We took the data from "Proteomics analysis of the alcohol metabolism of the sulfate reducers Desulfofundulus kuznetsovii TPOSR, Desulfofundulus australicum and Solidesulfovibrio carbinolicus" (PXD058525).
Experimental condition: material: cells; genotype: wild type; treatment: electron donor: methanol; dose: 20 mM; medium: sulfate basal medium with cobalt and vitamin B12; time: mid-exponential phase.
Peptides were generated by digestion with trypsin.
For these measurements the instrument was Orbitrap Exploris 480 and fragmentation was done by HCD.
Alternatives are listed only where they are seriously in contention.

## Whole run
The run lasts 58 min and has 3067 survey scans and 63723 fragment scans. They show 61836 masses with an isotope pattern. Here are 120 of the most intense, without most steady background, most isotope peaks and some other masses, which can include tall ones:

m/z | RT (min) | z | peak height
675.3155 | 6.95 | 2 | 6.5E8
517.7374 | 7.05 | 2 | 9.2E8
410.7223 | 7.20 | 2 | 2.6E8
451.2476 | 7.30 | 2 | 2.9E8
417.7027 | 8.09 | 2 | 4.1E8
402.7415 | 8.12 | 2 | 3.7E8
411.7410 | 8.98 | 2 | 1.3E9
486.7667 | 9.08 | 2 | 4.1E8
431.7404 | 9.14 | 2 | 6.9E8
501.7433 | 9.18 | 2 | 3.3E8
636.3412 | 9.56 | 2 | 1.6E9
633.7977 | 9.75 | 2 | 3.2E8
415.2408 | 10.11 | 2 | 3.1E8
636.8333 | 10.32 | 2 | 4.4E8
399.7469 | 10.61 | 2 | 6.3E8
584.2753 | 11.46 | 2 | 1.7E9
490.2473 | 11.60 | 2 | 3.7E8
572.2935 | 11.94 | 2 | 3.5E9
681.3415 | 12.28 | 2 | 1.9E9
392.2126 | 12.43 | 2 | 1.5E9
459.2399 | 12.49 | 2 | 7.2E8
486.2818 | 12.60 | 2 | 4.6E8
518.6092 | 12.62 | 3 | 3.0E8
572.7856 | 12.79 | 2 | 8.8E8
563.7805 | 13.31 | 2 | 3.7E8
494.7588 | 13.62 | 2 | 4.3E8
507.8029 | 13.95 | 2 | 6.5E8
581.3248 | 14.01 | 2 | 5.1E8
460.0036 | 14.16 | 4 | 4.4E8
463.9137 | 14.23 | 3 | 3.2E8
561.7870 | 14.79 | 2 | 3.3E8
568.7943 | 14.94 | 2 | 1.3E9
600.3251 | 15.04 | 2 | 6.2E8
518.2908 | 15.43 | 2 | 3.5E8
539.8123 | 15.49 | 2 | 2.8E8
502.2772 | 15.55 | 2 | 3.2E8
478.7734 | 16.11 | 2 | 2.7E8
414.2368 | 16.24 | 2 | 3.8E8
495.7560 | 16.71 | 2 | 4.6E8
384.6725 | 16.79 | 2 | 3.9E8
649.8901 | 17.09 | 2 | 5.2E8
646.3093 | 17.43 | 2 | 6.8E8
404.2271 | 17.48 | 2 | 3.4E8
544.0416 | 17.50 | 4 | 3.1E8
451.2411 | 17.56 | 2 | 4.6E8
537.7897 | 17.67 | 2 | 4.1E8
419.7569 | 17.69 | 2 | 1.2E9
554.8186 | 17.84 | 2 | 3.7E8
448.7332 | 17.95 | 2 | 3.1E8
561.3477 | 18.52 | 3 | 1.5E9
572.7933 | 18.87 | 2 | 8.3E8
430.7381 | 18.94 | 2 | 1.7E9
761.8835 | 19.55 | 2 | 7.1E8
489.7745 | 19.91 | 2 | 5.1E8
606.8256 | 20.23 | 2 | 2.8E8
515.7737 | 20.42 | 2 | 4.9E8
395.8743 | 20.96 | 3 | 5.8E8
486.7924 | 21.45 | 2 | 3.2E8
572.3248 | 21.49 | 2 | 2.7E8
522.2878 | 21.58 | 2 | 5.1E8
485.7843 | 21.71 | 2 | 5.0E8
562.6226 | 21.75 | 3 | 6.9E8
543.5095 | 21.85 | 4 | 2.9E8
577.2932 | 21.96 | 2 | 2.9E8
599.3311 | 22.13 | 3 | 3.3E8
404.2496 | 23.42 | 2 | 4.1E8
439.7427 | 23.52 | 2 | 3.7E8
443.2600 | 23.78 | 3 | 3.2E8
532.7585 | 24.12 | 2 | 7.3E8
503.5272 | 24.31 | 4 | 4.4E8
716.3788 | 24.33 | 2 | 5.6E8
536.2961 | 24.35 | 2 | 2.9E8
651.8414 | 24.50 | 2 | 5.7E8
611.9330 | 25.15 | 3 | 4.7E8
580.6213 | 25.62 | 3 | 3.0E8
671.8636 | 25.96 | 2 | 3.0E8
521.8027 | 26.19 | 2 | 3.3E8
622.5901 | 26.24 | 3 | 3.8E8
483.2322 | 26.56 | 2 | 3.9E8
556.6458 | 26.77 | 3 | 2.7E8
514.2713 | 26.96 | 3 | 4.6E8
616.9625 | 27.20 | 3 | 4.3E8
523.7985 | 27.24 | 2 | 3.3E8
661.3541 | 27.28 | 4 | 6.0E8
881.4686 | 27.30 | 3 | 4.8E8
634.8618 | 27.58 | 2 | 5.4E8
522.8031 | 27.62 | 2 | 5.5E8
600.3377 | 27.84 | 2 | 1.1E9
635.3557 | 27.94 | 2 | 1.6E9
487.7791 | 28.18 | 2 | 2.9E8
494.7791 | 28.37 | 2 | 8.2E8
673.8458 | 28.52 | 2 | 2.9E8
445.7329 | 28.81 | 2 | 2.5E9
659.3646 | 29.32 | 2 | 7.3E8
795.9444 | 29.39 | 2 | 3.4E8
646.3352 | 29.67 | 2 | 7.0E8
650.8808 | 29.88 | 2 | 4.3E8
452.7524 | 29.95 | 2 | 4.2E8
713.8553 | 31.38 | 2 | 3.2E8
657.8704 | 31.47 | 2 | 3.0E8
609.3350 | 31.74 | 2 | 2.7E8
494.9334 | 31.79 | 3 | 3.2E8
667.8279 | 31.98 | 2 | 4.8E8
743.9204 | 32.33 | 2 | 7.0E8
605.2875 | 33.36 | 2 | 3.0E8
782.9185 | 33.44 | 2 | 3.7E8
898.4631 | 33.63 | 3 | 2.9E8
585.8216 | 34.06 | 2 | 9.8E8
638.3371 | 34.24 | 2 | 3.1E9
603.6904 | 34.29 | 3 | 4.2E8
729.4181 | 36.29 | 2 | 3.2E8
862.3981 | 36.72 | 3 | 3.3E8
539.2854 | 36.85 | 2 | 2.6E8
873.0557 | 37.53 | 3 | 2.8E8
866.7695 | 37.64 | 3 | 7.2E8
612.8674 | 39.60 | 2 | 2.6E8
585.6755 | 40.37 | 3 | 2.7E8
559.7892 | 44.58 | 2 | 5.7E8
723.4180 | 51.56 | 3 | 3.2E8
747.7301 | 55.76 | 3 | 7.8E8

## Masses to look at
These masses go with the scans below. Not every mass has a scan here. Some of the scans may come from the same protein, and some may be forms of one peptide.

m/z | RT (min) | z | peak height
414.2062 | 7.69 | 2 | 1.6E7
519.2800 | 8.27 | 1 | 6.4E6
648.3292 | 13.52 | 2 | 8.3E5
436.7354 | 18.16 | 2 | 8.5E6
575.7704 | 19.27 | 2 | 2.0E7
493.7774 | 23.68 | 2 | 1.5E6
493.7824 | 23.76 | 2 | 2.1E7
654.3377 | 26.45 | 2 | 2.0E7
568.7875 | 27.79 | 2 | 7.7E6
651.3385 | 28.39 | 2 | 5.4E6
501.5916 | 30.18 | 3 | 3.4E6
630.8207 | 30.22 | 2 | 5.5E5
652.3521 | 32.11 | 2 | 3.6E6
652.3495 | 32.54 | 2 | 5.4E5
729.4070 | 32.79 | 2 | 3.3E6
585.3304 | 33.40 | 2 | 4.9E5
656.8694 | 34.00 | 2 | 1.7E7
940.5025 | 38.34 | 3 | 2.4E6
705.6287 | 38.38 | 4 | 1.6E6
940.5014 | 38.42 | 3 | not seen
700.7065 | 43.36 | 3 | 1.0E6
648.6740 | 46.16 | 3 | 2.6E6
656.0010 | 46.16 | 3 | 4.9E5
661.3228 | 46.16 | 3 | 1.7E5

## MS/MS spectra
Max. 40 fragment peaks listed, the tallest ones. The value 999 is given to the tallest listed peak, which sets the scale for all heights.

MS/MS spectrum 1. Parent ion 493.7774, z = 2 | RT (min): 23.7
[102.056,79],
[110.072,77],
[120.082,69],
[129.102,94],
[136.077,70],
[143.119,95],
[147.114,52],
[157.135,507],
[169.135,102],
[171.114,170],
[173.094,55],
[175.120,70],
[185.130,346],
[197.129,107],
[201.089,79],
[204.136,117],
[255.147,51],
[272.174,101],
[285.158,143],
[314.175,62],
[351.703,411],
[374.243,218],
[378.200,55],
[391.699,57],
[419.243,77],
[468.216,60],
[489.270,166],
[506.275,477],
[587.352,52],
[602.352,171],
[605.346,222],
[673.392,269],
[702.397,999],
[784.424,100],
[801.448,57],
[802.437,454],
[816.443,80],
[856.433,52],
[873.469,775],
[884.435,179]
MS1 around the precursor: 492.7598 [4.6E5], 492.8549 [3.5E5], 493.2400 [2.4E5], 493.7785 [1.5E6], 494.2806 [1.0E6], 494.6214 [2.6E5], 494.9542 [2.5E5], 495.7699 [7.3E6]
Marked peaks: 873.469 [y9] | 157.135 [a2] | 802.437 [y8] | 185.130 [b2] | 673.392 [y7] | 374.243 [y4] | 602.352 [y6] | 171.114 [GL internal] | 489.270 [y5] | 204.136 [y2] | 784.424 [y8-H2O] | 143.119 [GL-CO internal] | 129.102 [y1-H2O] | 201.089 [AE internal] | 102.056 [imm. E] | 314.175 [b3] | 173.094 [AE-CO internal] | 147.114 [y1]
Leading candidate: LAEALDGLGK
How sure: 90%
Alternatives: n/a

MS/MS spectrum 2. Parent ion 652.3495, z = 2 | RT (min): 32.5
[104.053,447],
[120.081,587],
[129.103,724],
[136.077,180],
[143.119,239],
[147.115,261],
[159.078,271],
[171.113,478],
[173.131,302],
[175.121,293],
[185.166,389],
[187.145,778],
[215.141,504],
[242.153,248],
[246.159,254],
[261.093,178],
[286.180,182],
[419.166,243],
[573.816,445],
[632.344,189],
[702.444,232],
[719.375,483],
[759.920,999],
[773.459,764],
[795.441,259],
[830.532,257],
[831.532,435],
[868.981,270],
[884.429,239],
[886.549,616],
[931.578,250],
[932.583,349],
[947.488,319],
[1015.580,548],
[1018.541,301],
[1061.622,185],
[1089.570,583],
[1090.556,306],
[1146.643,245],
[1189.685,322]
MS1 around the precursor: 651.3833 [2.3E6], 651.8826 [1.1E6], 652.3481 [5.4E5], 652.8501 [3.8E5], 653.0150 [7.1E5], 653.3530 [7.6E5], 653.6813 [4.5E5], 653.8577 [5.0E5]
Marked peaks: 187.145 [a2] | 1089.570 [y11] | 215.141 [b2] | 719.375 [y7] | 947.488 [y9] | 1018.541 [y10] | 175.121 [y1] | 246.159 [y2] | 632.344 [y6] | 286.180 [b3]
Leading candidate: TLAADLSASLDAR
How sure: 99%
Alternatives: n/a

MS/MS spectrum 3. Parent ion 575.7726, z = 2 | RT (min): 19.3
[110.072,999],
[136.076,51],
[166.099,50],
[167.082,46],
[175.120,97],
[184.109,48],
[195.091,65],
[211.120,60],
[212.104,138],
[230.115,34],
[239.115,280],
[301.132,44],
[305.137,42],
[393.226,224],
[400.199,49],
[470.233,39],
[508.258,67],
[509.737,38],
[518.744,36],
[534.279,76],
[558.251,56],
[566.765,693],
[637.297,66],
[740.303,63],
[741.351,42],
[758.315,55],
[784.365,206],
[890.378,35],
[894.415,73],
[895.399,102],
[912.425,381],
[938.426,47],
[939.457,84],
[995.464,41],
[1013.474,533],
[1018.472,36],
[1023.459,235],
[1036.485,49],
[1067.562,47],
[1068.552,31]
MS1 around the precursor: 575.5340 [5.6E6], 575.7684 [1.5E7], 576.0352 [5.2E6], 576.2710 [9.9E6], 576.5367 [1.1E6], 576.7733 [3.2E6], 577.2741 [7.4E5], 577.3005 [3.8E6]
Marked peaks: 110.072 [imm. H] | 566.765 [prec-H2O++] | 1013.474 [y8] | 912.425 [y7] | 239.115 [b2] | 393.226 [y3] | 784.365 [y6] | 212.104 [TQ-H2O internal] | 895.399 [y7-NH3] | 175.120 [y1] | 894.415 [y7-H2O] | 508.258 [y4] | 637.297 [y5] | 740.303 [b6-H2O] | 211.120 [a2] | 758.315 [b6] | 995.464 [y8-H2O] | 230.115 [TQ internal]
Leading candidate: HTQFEDFAR
How sure: 99%
Alternatives: n/a

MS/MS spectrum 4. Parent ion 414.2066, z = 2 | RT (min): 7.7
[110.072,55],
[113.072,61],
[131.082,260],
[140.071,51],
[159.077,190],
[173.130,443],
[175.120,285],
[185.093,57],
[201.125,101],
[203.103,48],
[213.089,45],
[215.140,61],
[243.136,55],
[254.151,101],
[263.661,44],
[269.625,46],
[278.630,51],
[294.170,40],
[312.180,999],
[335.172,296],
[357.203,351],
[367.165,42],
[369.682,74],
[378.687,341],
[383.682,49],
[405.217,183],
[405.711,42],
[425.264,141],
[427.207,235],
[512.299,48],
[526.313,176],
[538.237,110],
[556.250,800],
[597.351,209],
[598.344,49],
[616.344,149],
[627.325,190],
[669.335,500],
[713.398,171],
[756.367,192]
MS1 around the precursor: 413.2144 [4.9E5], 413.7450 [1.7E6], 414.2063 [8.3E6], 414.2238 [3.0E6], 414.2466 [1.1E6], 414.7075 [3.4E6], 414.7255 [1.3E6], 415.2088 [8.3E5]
Marked peaks: 312.180 [y2] | 556.250 [y4] | 669.335 [y5] | 173.130 [SL-CO internal] | 378.687 [y6++] | 335.172 [y5++] | 175.120 [y1] | 131.082 [a2] | 427.207 [y3] | 756.367 [y6] | 159.077 [b2] | 538.237 [y4-H2O] | 254.151 [b3-H2O] | 201.125 [SL internal] | 369.682 [y6-H2O++] | 215.140 [LE-CO internal] | 243.136 [LE internal] | 110.072 [imm. H] | 278.630 [y4++] | 269.625 [y4-H2O++] | 294.170 [y2-H2O]
Leading candidate: ASLEDHR
How sure: 99%
Alternatives: n/a

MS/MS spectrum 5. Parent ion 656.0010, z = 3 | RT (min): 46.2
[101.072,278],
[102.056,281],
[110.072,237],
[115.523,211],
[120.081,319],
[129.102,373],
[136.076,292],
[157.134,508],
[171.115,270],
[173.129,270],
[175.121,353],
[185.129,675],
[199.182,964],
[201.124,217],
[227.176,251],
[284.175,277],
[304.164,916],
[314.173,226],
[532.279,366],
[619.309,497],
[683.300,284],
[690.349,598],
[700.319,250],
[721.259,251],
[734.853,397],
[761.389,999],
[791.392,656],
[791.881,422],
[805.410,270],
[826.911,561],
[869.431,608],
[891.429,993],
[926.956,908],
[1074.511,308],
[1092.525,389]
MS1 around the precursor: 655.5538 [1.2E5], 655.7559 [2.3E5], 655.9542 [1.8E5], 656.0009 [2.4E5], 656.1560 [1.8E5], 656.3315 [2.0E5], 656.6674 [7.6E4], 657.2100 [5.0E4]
Marked peaks: 761.389 [y7] | 891.429 [y17++] | 304.164 [y2] | 926.956 [y18++] | 185.129 [b2] | 791.392 [y15++] | 690.349 [y6] | 826.911 [y16++] | 157.134 [a2] | 619.309 [y5] | 734.853 [y14++] | 1092.525 [b11] | 532.279 [y4] | 175.121 [y1] | 1074.511 [b11-H2O] | 102.056 [imm. E] | 171.115 [GL internal] | 805.410 [b8] | 173.129 [SL-CO internal] | 314.173 [b3] | 201.124 [SL internal]
Leading candidate: LAEALDGLGETLAASLDER with a sodium ion in place of a proton (+21.982 Da); the site is not settled
How sure: 90%
Alternatives: n/a

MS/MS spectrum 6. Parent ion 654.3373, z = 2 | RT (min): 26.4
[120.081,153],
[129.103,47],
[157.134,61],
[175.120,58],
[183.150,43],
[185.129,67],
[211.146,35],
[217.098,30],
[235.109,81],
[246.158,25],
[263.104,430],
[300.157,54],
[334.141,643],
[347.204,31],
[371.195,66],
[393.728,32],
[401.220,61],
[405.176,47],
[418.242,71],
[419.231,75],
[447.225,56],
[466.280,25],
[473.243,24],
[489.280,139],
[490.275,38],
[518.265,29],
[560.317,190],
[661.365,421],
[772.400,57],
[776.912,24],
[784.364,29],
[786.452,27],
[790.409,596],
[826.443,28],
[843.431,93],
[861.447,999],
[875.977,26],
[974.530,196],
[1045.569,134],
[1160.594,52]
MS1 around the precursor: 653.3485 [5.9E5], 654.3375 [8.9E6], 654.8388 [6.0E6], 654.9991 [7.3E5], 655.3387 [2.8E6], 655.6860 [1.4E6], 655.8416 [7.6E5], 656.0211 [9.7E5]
Marked peaks: 861.447 [y9] | 334.141 [b3] | 790.409 [y8] | 263.104 [b2] | 661.365 [y7] | 974.530 [y10] | 560.317 [y6] | 120.081 [imm. F] | 489.280 [y5] | 1045.569 [y11] | 843.431 [y9-H2O] | 235.109 [a2] | 419.231 [a4] | 418.242 [y4] | 185.129 [AL internal] | 371.195 [DALA internal] | 401.220 [y4-NH3] | 157.134 [AL-CO internal] | 175.120 [y1] | 772.400 [y8-H2O] | 447.225 [b4] | 300.157 [DAL internal] | 1160.594 [y12] | 347.204 [y3] | 518.265 [b5] | 246.158 [y2]
Leading candidate: FDALAETAAATAR
How sure: 99%
Alternatives: n/a

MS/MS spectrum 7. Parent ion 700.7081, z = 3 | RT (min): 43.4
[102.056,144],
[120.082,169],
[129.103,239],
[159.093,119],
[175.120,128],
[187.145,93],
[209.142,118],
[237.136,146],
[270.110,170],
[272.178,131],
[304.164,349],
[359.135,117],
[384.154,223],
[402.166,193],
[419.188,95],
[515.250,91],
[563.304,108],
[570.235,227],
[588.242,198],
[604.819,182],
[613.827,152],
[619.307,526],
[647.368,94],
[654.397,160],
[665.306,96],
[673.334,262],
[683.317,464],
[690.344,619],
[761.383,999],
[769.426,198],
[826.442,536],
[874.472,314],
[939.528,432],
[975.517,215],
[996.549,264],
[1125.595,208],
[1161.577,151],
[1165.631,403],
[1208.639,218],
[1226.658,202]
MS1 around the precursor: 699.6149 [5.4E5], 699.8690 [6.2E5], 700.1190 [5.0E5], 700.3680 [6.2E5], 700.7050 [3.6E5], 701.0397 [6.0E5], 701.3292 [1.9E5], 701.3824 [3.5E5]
Relative to scan 5, this peptide measures about 134.12 Da heavier. Recurring here: that scan's y1, y2, y5, y6 and y7. Shifted by that mass: that scan's b8 to 939.528 (b9 here), b11 to 1226.658 (b12 here).
Marked peaks: 761.383 [y7] | 690.344 [y6] | 826.442 [b8] | 619.307 [y5] | 939.528 [b9] | 304.164 [y2] | 874.472 [y8] | 996.549 [b10] | 1208.639 [b12-H2O] | 975.517 [y9] | 1125.595 [b11] | 1226.658 [b12] | 769.426 [b7] | 402.166 [y3-NH3] | 604.819 [b12-H2O++] | 654.397 [b6] | 613.827 [b12++] | 1161.577 [y11] | 102.056 [imm. E] | 175.120 [y1] | 563.304 [b11++] | 419.188 [y3] | 515.250 [y4-NH3]
Leading candidate: RLAEALDGLGETLAASLDER
How sure: 99%
Alternatives: n/a

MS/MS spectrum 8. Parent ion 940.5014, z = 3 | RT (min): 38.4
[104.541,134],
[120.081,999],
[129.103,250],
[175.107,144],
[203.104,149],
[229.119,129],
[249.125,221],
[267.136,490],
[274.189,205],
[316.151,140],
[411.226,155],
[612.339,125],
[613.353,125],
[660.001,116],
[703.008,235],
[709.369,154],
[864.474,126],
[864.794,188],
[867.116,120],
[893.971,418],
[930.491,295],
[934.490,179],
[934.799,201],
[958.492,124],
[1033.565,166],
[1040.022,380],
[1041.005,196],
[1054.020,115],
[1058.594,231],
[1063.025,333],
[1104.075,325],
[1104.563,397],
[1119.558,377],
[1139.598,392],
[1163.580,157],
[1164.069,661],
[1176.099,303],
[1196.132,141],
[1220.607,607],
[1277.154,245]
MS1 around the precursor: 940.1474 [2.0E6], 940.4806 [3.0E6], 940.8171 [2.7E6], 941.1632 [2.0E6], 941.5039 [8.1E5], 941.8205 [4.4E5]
Marked peaks: 893.971 [y17++] | 1139.598 [y21++] | 1040.022 [y19++] | 1104.075 [y20++] | 930.491 [y8] | 1058.594 [y9] | 274.189 [y2] | 934.490 [prec-H2O+++] | 1033.565 [b9] | 411.226 [b4-H2O] | 1196.132 [y22++] | 316.151 [b3] | 229.119 [b2] | 613.353 [b6] | 958.492 [y18++]
Leading candidate: VESLLAKYEPASDASSLKDDILAEVR
How sure: 90%
Alternatives: n/a

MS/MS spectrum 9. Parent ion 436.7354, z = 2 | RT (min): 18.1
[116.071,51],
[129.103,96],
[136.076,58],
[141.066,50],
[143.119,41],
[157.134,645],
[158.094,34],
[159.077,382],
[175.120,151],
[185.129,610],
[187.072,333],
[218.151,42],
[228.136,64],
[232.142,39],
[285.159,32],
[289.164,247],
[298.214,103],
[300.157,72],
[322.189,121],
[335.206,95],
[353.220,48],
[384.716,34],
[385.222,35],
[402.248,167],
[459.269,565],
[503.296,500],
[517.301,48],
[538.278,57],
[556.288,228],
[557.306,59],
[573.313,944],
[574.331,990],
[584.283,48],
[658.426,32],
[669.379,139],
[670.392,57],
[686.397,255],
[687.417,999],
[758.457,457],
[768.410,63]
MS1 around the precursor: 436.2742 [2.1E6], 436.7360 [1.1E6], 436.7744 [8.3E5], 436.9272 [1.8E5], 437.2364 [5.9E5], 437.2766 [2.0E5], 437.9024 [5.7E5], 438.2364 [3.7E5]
Marked peaks: 573.313 [y6] | 459.269 [y5] | 159.077 [a2] | 187.072 [b2] | 686.397 [y7] | 289.164 [y3] | 556.288 [y6-NH3] | 402.248 [y4] | 175.120 [y1] | 300.157 [b3] | 228.136 [GLG internal] | 232.142 [y2] | 385.222 [y4-NH3] | 158.094 [y1-NH3] | 285.159 [LNG internal]
Leading candidate: DALNGLGGR
How sure: 99%
Alternatives: n/a
Further peaks fit a co-eluting peptide: LALATQVR (2+), giving 185.129 [b2] | 298.214 [b3] | 503.296 [y4] | 574.331 [y5] | 687.417 [y6] | 758.457 [y7]

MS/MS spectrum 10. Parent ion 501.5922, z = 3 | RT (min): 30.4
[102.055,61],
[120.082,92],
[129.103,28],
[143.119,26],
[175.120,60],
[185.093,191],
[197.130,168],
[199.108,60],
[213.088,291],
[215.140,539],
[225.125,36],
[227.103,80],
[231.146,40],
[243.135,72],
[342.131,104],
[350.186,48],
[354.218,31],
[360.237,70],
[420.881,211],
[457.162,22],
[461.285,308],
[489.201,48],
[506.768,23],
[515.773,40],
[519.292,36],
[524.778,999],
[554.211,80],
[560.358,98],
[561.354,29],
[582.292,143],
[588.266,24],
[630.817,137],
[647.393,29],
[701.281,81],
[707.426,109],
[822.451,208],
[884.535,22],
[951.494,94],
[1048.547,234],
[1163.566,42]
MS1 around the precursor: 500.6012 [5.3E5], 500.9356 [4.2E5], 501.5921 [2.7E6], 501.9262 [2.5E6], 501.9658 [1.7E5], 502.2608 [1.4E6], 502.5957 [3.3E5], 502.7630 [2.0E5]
Marked peaks: 524.778 [y9++] | 215.140 [a2] | 461.285 [y4] | 213.088 [PD internal] | 1048.547 [y9] | 420.881 [y11+++] | 822.451 [y7] | 185.093 [PD-CO internal] | 582.292 [y10++] | 630.817 [y11++] | 707.426 [y6] | 342.131 [DPE internal] | 560.358 [y5] | 951.494 [y8] | 120.082 [imm. F] | 701.281 [PDPEDF internal] | 227.103 [PE internal] | 554.211 [PDPED internal] | 243.135 [b2] | 360.237 [y3] | 102.055 [a1] | 199.108 [PE-CO internal] | 175.120 [y1] | 489.201 [PEDF internal] | 1163.566 [y10] | 515.773 [y9-H2O++] | 231.146 [y4++] | 225.125 [b2-H2O] | 354.218 [y6++] | 588.266 [PEDFV internal] | 457.162 [DPED internal]
Leading candidate: ELPDPEDFVTGKR
How sure: 99%
Alternatives: n/a

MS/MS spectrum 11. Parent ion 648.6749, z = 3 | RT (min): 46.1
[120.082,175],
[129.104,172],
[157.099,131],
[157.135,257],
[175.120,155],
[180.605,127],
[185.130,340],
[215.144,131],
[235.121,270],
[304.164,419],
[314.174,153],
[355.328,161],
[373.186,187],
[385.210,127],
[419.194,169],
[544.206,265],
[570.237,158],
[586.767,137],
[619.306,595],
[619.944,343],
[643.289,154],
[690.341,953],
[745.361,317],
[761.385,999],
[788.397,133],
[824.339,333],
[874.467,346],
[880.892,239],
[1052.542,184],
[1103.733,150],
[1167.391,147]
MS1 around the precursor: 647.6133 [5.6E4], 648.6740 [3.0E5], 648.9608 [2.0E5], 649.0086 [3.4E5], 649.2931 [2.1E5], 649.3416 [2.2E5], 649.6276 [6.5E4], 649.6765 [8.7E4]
Compared with scan 5, this peptide measures about 21.98 Da lighter. The peaks in common include that scan's b2, b3, y1, y2, y5, y6 and y7.
Marked peaks: 761.385 [y7] | 690.341 [y6] | 619.306 [y5] | 304.164 [y2] | 874.467 [y8] | 185.130 [b2] | 157.135 [a2] | 1052.542 [b11-H2O] | 419.194 [y3] | 175.120 [y1] | 314.174 [b3] | 385.210 [b4]
Leading candidate: LAEALDGLGETLAASLDER
How sure: 99%
Alternatives: n/a

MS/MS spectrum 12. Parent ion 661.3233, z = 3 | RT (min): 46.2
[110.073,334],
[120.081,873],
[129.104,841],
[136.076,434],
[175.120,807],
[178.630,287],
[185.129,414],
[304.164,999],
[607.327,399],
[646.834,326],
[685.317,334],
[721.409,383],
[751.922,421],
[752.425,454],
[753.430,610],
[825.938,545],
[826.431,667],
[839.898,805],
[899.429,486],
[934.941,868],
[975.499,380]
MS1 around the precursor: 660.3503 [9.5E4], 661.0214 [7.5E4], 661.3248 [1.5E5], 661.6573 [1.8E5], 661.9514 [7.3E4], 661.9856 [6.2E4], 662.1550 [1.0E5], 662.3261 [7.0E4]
Marked peaks: 304.164 [y2] | 934.941 [y18++] | 175.120 [y1] | 899.429 [y17++] | 185.129 [b2] | 975.499 [y9] | 685.317 [y13++]
Leading candidate: LAEALDGLGETLAASLDER and a calcium ion in place of two protons (+37.947 Da), position not fixed by the fragments
How sure: 40%
Alternatives: n/a

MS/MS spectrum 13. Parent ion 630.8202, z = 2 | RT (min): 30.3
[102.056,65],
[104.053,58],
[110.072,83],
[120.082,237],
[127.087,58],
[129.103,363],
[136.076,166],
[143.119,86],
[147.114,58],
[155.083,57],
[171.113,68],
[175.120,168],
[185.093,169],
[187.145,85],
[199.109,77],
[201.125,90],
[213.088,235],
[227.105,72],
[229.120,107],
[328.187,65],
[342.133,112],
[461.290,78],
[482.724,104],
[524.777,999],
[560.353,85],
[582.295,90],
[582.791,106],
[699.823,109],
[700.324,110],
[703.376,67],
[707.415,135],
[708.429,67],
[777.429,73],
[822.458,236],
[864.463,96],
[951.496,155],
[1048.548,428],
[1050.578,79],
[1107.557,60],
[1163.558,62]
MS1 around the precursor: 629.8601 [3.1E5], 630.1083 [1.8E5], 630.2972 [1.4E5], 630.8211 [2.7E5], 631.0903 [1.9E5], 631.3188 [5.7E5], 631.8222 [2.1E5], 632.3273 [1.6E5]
Against scan 10, this peptide measures about 242.13 Da lighter. The peaks in common include scan 10's y4, y5, y6, y7, y8, y9, y9++ and y10++.
Marked peaks: 524.777 [y9++] | 1048.548 [y9] | 120.082 [imm. F] | 822.458 [y7] | 213.088 [b2] | 185.093 [a2] | 175.120 [y1] | 951.496 [y8] | 707.415 [y6] | 342.133 [DPE internal] | 582.791 [y10++ isotope] | 582.295 [y10++] | 201.125 [VT internal] | 560.353 [y5] | 461.290 [y4] | 199.109 [PE-CO internal] | 227.105 [PE internal] | 102.056 [imm. E]
Leading candidate: PDPEDFVTGKR
How sure: 99%
Alternatives: n/a

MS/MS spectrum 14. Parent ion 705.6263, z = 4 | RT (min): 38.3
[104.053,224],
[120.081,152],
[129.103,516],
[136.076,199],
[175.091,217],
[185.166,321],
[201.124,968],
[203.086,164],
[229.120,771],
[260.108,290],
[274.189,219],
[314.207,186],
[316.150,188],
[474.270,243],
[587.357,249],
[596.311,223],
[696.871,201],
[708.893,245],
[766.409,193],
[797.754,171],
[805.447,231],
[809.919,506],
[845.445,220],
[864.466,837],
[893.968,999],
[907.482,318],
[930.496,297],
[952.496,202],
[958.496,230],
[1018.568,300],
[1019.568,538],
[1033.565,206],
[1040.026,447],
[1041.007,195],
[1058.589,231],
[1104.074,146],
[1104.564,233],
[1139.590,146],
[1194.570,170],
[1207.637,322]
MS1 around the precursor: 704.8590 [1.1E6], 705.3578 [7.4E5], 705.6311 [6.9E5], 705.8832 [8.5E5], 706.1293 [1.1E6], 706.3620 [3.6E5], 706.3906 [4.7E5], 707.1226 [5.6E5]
Same neutral mass as scan 8, at another charge and at about the same time. Shared peaks include that scan's y2, y8, y9, y17++, y18++, y19++, y20++ and y21++.
Marked peaks: 893.968 [y17++] | 201.124 [a2] | 864.466 [y24+++] | 229.120 [b2] | 809.919 [y15++] | 1040.026 [y19++] | 907.482 [y25+++] | 930.496 [y8] | 587.357 [y5] | 708.893 [y13++] | 474.270 [y4] | 1058.589 [y9] | 958.496 [y18++] | 596.311 [y17+++] | 845.445 [y16++] | 274.189 [y2] | 1033.565 [b9] | 136.076 [imm. Y] | 766.409 [y14++] | 316.150 [b3] | 797.754 [y22+++] | 1104.074 [y20++] | 1139.590 [y21++]
Leading candidate: VESLLAKYEPASDASSLKDDILAEVR
How sure: 99%
Alternatives: n/a

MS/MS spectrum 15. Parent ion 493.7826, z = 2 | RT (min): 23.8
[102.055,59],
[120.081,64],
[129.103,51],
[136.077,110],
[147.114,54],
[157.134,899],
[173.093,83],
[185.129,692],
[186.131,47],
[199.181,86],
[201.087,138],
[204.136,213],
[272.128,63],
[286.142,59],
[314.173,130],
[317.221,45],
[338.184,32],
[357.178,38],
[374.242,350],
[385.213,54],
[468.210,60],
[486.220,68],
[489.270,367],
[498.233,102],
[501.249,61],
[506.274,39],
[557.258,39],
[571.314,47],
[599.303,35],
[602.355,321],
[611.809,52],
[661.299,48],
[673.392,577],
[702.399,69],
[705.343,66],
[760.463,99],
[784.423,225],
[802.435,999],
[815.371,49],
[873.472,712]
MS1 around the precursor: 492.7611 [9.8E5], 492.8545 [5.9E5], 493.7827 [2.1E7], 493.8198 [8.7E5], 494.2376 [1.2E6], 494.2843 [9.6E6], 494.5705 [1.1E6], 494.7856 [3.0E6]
Same precursor as scan 1 and at about the same time. The peaks in common include scan 1's y1, y2, y4, y5, y6, y7, y8 and y9.
Marked peaks: 802.435 [y8] | 157.134 [a2] | 873.472 [y9] | 185.129 [b2] | 673.392 [y7] | 489.270 [y5] | 374.242 [y4] | 602.355 [y6] | 784.423 [y8-H2O] | 204.136 [y2] | 201.087 [AE internal] | 314.173 [b3] | 173.093 [AE-CO internal] | 272.128 [AEA internal] | 286.142 [LDG internal] | 102.055 [imm. E] | 385.213 [b4] | 147.114 [y1] | 129.103 [y1-H2O] | 186.131 [b2 isotope] | 317.221 [y3] | 357.178 [ALDG internal]
Leading candidate: LAEALDGLGK
How sure: 99%
Alternatives: n/a

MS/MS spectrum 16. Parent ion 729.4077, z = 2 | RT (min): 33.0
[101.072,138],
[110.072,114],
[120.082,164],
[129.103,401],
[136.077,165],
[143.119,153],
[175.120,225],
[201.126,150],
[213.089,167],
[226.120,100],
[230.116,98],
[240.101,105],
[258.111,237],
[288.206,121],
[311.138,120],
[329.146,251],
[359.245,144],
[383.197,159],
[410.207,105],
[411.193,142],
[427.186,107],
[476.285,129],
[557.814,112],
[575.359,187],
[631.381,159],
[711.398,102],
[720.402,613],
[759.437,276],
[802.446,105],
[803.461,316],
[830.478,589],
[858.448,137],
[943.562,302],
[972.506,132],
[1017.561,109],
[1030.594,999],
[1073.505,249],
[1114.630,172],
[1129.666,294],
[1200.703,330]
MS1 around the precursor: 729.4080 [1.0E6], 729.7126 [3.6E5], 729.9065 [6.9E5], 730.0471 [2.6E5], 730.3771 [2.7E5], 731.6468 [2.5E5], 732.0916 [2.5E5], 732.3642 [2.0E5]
Marked peaks: 1030.594 [y9] | 720.402 [prec-H2O++] | 830.478 [y7] | 1200.703 [y11] | 943.562 [y8] | 1129.666 [y10] | 759.437 [y6] | 329.146 [b3] | 258.111 [b2] | 175.120 [y1] | 631.381 [y5] | 201.126 [SL internal] | 411.193 [b4-NH3] | 101.072 [a1] | 288.206 [y2] | 311.138 [b3-H2O] | 240.101 [b2-H2O] | 410.207 [b4-H2O] | 230.116 [a2]
Leading candidate: QEAVSLAQTLELR
How sure: 99%
Alternatives: n/a
Further peaks fit a co-eluting peptide: ARPEFSVDGNPDVDIVISTR (3+), giving 476.285 [y4] | 575.359 [y5] | 803.461 [y7] | 1017.561 [y9] | 1073.505 [b10]

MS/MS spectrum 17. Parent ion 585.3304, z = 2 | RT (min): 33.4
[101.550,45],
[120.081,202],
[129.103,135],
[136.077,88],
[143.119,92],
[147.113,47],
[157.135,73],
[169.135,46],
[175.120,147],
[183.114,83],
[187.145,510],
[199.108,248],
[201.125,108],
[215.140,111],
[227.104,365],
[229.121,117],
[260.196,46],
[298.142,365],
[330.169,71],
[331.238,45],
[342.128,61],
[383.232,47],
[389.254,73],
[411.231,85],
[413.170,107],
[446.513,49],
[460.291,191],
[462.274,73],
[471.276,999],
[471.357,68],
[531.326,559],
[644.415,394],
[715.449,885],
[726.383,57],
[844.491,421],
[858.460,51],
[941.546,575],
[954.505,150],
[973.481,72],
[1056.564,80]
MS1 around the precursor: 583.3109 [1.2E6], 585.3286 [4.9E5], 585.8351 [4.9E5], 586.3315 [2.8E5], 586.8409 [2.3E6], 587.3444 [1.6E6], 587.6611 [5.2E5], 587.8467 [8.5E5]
Marked peaks: 471.276 [y9++] | 715.449 [y7] | 941.546 [y9] | 531.326 [y5] | 187.145 [TL-CO internal] | 844.491 [y8] | 644.415 [y6] | 298.142 [PEA internal] | 227.104 [PE internal] | 199.108 [PE-CO internal] | 460.291 [y4] | 175.120 [y1] | 229.121 [b2] | 215.140 [TL internal] | 201.125 [a2] | 413.170 [DPEA internal] | 1056.564 [y10] | 462.274 [y9-H2O++] | 389.254 [y3]
Leading candidate: IDPEALAATLR
How sure: 99%
Alternatives: n/a

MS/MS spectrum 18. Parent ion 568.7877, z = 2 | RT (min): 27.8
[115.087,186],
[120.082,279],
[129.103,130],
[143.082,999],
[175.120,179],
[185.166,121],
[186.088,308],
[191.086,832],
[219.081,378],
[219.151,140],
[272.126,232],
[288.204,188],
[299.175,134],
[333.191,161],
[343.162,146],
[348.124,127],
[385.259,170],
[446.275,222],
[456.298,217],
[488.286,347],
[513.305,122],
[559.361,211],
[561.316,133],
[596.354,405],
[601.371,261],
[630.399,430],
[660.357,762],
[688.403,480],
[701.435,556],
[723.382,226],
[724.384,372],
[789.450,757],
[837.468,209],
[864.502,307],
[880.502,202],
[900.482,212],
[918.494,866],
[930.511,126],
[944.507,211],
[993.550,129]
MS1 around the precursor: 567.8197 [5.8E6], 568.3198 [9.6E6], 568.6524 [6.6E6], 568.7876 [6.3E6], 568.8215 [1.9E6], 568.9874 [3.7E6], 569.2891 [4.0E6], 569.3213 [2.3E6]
Marked peaks: 918.494 [y8] | 191.086 [a2] | 789.450 [y7] | 688.403 [y6] | 219.081 [b2] | 488.286 [y4] | 601.371 [y5] | 900.482 [y8-H2O] | 288.204 [y2] | 175.120 [y1] | 348.124 [b3]
Leading candidate: SMETSLAELR
How sure: 99%
Alternatives: n/a
Further peaks fit a co-eluting peptide: GKDIVFVGGGIGM[Oxidation]APLR (3+), giving 385.259 [y3] | 456.298 [y4] | 513.305 [b5] | 660.357 [y6] | 930.511 [b10] | 944.507 [y10]

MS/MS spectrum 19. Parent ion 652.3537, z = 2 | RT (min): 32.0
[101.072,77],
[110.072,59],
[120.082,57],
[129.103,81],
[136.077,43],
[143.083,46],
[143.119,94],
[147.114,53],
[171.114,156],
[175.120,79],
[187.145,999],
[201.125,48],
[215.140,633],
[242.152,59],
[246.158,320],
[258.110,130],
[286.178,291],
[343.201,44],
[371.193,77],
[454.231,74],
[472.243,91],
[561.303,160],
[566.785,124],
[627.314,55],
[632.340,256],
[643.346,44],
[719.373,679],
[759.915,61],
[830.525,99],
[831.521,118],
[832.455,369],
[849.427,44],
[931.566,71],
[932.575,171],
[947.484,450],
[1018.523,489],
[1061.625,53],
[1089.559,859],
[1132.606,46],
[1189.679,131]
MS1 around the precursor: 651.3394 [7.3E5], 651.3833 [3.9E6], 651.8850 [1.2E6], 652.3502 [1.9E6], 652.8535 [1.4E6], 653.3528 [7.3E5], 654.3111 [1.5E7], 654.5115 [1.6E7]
The same precursor as scan 2 and at about the same time. Shared peaks include scan 2's b3, y1, y2, y6, y7, y9, y10 and y11.
Marked peaks: 187.145 [a2] | 1089.559 [y11] | 719.373 [y7] | 215.140 [b2] | 1018.523 [y10] | 947.484 [y9] | 832.455 [y8] | 246.158 [y2] | 286.178 [b3] | 632.340 [y6] | 561.303 [y5] | 258.110 [AAD internal] | 472.243 [b5] | 175.120 [y1] | 371.193 [LAAD internal] | 454.231 [b5-H2O] | 201.125 [LS internal] | 143.083 [AA internal] | 643.346 [prec-H2O++]
Leading candidate: TLAADLSASLDAR
How sure: 99%
Alternatives: n/a

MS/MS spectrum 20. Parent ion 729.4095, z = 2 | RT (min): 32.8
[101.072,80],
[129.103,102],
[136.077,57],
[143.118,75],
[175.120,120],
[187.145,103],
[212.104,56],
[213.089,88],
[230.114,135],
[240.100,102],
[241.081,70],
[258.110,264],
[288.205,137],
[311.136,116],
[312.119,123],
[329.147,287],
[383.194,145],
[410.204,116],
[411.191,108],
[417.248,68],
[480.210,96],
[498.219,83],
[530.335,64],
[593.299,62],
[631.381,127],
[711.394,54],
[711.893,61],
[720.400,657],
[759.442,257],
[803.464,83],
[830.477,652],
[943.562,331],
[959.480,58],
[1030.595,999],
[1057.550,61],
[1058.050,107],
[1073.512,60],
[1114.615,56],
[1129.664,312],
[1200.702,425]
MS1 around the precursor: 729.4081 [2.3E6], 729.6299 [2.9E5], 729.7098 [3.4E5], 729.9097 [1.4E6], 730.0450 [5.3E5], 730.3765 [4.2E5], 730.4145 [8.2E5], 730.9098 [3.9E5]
Same precursor as scan 16 and at about the same time. Shared peaks include scan 16's y2, y5, y6, y7, y8, y9, y10 and y11.
Marked peaks: 1030.595 [y9] | 720.400 [prec-H2O++] | 830.477 [y7] | 1200.702 [y11] | 943.562 [y8] | 1129.664 [y10] | 329.147 [b3] | 258.110 [b2] | 759.442 [y6] | 288.205 [y2] | 230.114 [a2] | 631.381 [y5] | 312.119 [b3-NH3] | 175.120 [y1] | 311.136 [b3-H2O] | 410.204 [b4-H2O] | 411.191 [b4-NH3] | 240.100 [b2-H2O] | 498.219 [b5-NH3] | 101.072 [a1] | 241.081 [b2-NH3] | 417.248 [y3] | 530.335 [y4]
Leading candidate: QEAVSLAQTLELR
How sure: 99%
Alternatives: n/a

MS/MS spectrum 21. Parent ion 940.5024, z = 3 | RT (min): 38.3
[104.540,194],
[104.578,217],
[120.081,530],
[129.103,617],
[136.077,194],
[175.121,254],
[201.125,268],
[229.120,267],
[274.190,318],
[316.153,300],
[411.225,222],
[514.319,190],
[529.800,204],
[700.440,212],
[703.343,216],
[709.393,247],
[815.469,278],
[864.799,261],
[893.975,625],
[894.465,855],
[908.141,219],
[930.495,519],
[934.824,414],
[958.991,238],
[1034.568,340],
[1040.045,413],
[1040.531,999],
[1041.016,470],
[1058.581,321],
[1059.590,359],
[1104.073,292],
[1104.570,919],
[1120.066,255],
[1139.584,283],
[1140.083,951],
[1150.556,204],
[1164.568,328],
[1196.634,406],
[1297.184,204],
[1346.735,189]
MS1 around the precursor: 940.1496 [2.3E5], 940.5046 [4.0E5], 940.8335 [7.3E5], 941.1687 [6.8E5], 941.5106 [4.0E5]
The same precursor as scan 8 and at about the same time. Shared peaks include scan 8's b2, b3, y2, y8, y9, y17++, y20++ and y21++.
Marked peaks: 893.975 [y17++] | 930.495 [y8] | 934.824 [prec-NH3+++] | 1059.590 [y9 isotope] | 1058.581 [y9] | 274.190 [y2] | 316.153 [b3] | 1104.073 [y20++] | 1139.584 [y21++] | 815.469 [y7] | 201.125 [a2] | 229.120 [b2] | 175.121 [y1] | 411.225 [b4-H2O] | 700.440 [y6] | 529.800 [y9++] | 136.077 [imm. Y]
Leading candidate: VESLLAKYEPASDASSLKDDILAEVR
How sure: 90%
Alternatives: n/a

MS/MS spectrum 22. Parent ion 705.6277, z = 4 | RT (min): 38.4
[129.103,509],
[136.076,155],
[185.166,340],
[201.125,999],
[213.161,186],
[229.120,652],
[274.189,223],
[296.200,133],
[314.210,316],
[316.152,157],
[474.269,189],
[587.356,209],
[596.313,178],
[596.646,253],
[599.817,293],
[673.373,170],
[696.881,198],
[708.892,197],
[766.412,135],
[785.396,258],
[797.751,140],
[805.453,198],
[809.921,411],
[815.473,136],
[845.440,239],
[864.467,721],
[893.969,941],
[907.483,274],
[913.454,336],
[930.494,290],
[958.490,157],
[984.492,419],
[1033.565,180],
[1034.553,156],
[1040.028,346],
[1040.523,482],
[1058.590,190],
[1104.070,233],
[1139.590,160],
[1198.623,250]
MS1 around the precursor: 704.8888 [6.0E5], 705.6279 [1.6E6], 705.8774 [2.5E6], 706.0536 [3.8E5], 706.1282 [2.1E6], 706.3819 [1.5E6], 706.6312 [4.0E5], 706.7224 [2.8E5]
Same neutral mass as scan 8, in a different charge state and at about the same time. The peaks in common include scan 8's y2, y8, y9, y17++, y18++, y19++, y20++ and y21++.
Marked peaks: 201.125 [a2] | 893.969 [y17++] | 864.467 [y24+++] | 229.120 [b2] | 1040.523 [y19++ isotope] | 809.921 [y15++] | 1040.028 [y19++] | 314.210 [SLL internal] | 930.494 [y8] | 907.483 [y25+++] | 596.646 [y17+++ isotope] | 845.440 [y16++] | 1104.070 [y20++] | 274.189 [y2] | 587.356 [y5] | 708.892 [y13++] | 1058.590 [y9] | 474.269 [y4] | 1033.565 [b9] | 596.313 [y17+++] | 673.373 [y12++] | 1139.590 [y21++] | 958.490 [y18++] | 316.152 [b3] | 136.076 [imm. Y] | 797.751 [y22+++] | 815.473 [y7] | 766.412 [y14++] | 296.200 [SLL-H2O internal]
Leading candidate: VESLLAKYEPASDASSLKDDILAEVR
How sure: 99%
Alternatives: n/a

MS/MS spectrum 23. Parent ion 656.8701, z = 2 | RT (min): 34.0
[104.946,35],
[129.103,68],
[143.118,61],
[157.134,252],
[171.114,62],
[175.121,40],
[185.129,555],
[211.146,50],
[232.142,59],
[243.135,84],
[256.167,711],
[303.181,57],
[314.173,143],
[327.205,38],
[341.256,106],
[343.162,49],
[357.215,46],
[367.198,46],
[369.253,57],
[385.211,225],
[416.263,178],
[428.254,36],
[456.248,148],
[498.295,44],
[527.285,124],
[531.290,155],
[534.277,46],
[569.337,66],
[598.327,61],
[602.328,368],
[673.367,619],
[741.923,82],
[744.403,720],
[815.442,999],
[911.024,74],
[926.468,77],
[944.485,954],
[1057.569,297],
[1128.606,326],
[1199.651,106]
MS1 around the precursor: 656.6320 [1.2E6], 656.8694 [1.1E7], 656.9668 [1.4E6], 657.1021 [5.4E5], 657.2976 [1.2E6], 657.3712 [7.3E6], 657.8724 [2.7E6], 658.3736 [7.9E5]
Marked peaks: 815.442 [y9] | 944.485 [y10] | 744.403 [y8] | 256.167 [b3] | 673.367 [y7] | 185.129 [b2] | 602.328 [y6] | 1128.606 [y12] | 1057.569 [y11] | 157.134 [a2] | 385.211 [AALE internal] | 416.263 [y4] | 531.290 [y5] | 314.173 [ALE internal] | 1199.651 [y13] | 341.256 [a4] | 243.135 [LE internal] | 926.468 [y10-H2O] | 569.337 [b6] | 232.142 [y2] | 369.253 [b4] | 303.181 [y3] | 343.162 [EAAA internal] | 498.295 [b5] | 175.121 [y1]
Leading candidate: IAALEAAAADLAGR
How sure: 99%
Alternatives: n/a

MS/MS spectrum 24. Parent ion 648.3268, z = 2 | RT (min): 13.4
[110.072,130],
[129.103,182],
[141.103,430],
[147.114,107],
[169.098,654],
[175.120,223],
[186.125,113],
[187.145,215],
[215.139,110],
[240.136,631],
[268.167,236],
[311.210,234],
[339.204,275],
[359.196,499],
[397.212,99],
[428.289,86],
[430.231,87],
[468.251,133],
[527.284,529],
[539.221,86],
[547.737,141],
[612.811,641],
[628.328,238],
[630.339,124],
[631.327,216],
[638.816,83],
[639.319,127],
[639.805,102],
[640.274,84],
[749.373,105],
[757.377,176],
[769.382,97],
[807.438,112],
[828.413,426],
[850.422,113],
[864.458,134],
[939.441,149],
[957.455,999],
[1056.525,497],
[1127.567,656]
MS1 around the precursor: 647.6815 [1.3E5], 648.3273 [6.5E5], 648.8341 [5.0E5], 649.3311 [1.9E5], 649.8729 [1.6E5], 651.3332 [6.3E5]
Marked peaks: 957.455 [y9] | 1127.567 [y11] | 169.098 [b2] | 612.811 [y12++] | 240.136 [b3] | 527.284 [y5] | 359.196 [y3] | 1056.525 [y10] | 141.103 [a2] | 828.413 [y8] | 339.204 [b4] | 628.328 [y6] | 268.167 [PAV internal] | 311.210 [a4] | 129.103 [y1-H2O] | 757.377 [y7] | 939.441 [y9-H2O] | 468.251 [b5] | 639.319 [prec-H2O++] | 147.114 [y1] | 397.212 [PAVE internal] | 769.382 [b8] | 430.231 [y4]
Leading candidate: APAVEAETPAPDK
How sure: 90%
Alternatives: n/a

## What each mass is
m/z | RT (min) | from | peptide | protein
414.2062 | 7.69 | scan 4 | ASLEDHR | Uncharacterized protein (A0A4P6HUQ9)
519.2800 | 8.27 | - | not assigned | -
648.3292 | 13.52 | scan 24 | APAVEAETPAPDK | Uncharacterized protein (A0A4P6HUQ9)
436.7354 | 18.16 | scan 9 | DALNGLGGR | Uncharacterized protein (A0A4P6HUQ9)
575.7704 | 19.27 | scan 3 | HTQFEDFAR | Uncharacterized protein (A0A4P6HUQ9)
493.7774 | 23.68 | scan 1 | LAEALDGLGK | Uncharacterized protein (A0A4P6HUQ9)
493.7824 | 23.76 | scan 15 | LAEALDGLGK | Uncharacterized protein (A0A4P6HUQ9)
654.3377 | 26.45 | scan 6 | FDALAETAAATAR | Uncharacterized protein (A0A4P6HUQ9)
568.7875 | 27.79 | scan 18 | SMETSLAELR | Uncharacterized protein (A0A4P6HUQ9)
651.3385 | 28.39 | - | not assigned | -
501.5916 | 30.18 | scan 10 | ELPDPEDFVTGKR | Uncharacterized protein (A0A4P6HUQ9)
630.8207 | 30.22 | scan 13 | PDPEDFVTGKR | Uncharacterized protein (A0A4P6HUQ9)
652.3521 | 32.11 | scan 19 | TLAADLSASLDAR | Uncharacterized protein (A0A4P6HUQ9)
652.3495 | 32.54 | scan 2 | TLAADLSASLDAR | Uncharacterized protein (A0A4P6HUQ9)
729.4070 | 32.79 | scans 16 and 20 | QEAVSLAQTLELR | Uncharacterized protein (A0A4P6HUQ9)
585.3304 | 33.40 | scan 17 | IDPEALAATLR | Uncharacterized protein (A0A4P6HUQ9)
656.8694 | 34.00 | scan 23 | IAALEAAAADLAGR | Uncharacterized protein (A0A4P6HUQ9)
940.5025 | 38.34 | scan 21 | VESLLAKYEPASDASSLKDDILAEVR | Uncharacterized protein (A0A4P6HUQ9)
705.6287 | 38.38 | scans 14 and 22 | VESLLAKYEPASDASSLKDDILAEVR | Uncharacterized protein (A0A4P6HUQ9)
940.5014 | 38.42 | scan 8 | VESLLAKYEPASDASSLKDDILAEVR | Uncharacterized protein (A0A4P6HUQ9)
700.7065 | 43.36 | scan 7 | RLAEALDGLGETLAASLDER | Uncharacterized protein (A0A4P6HUQ9)
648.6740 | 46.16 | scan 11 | LAEALDGLGETLAASLDER | Uncharacterized protein (A0A4P6HUQ9)
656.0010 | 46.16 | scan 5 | LAEALDGLGETLAASLDER with a sodium ion in place of a proton (+21.982 Da); the site is not settled | Uncharacterized protein (A0A4P6HUQ9)
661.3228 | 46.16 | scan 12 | LAEALDGLGETLAASLDER and a calcium ion in place of two protons (+37.947 Da), position not fixed by the fragments (only a guess) | Uncharacterized protein (A0A4P6HUQ9), if the peptide is right

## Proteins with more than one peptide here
- Scans 1, 2, 3, 4, 5, 6, 7, 8, 9, 10, 11, 13, 14, 15, 16, 17, 18, 19, 20, 21, 22, 23 and 24: 16 peptides of Uncharacterized protein (C3Y92_19130, A0A4P6HUQ9, Solidesulfovibrio carbinolicus). These scans cover residues 393-405, 411-424, 453-485, 525-543, 545-576, 596-618, 663-688, 697-707 and 736-744 of its 790 residues. Scan 12 may belong here too.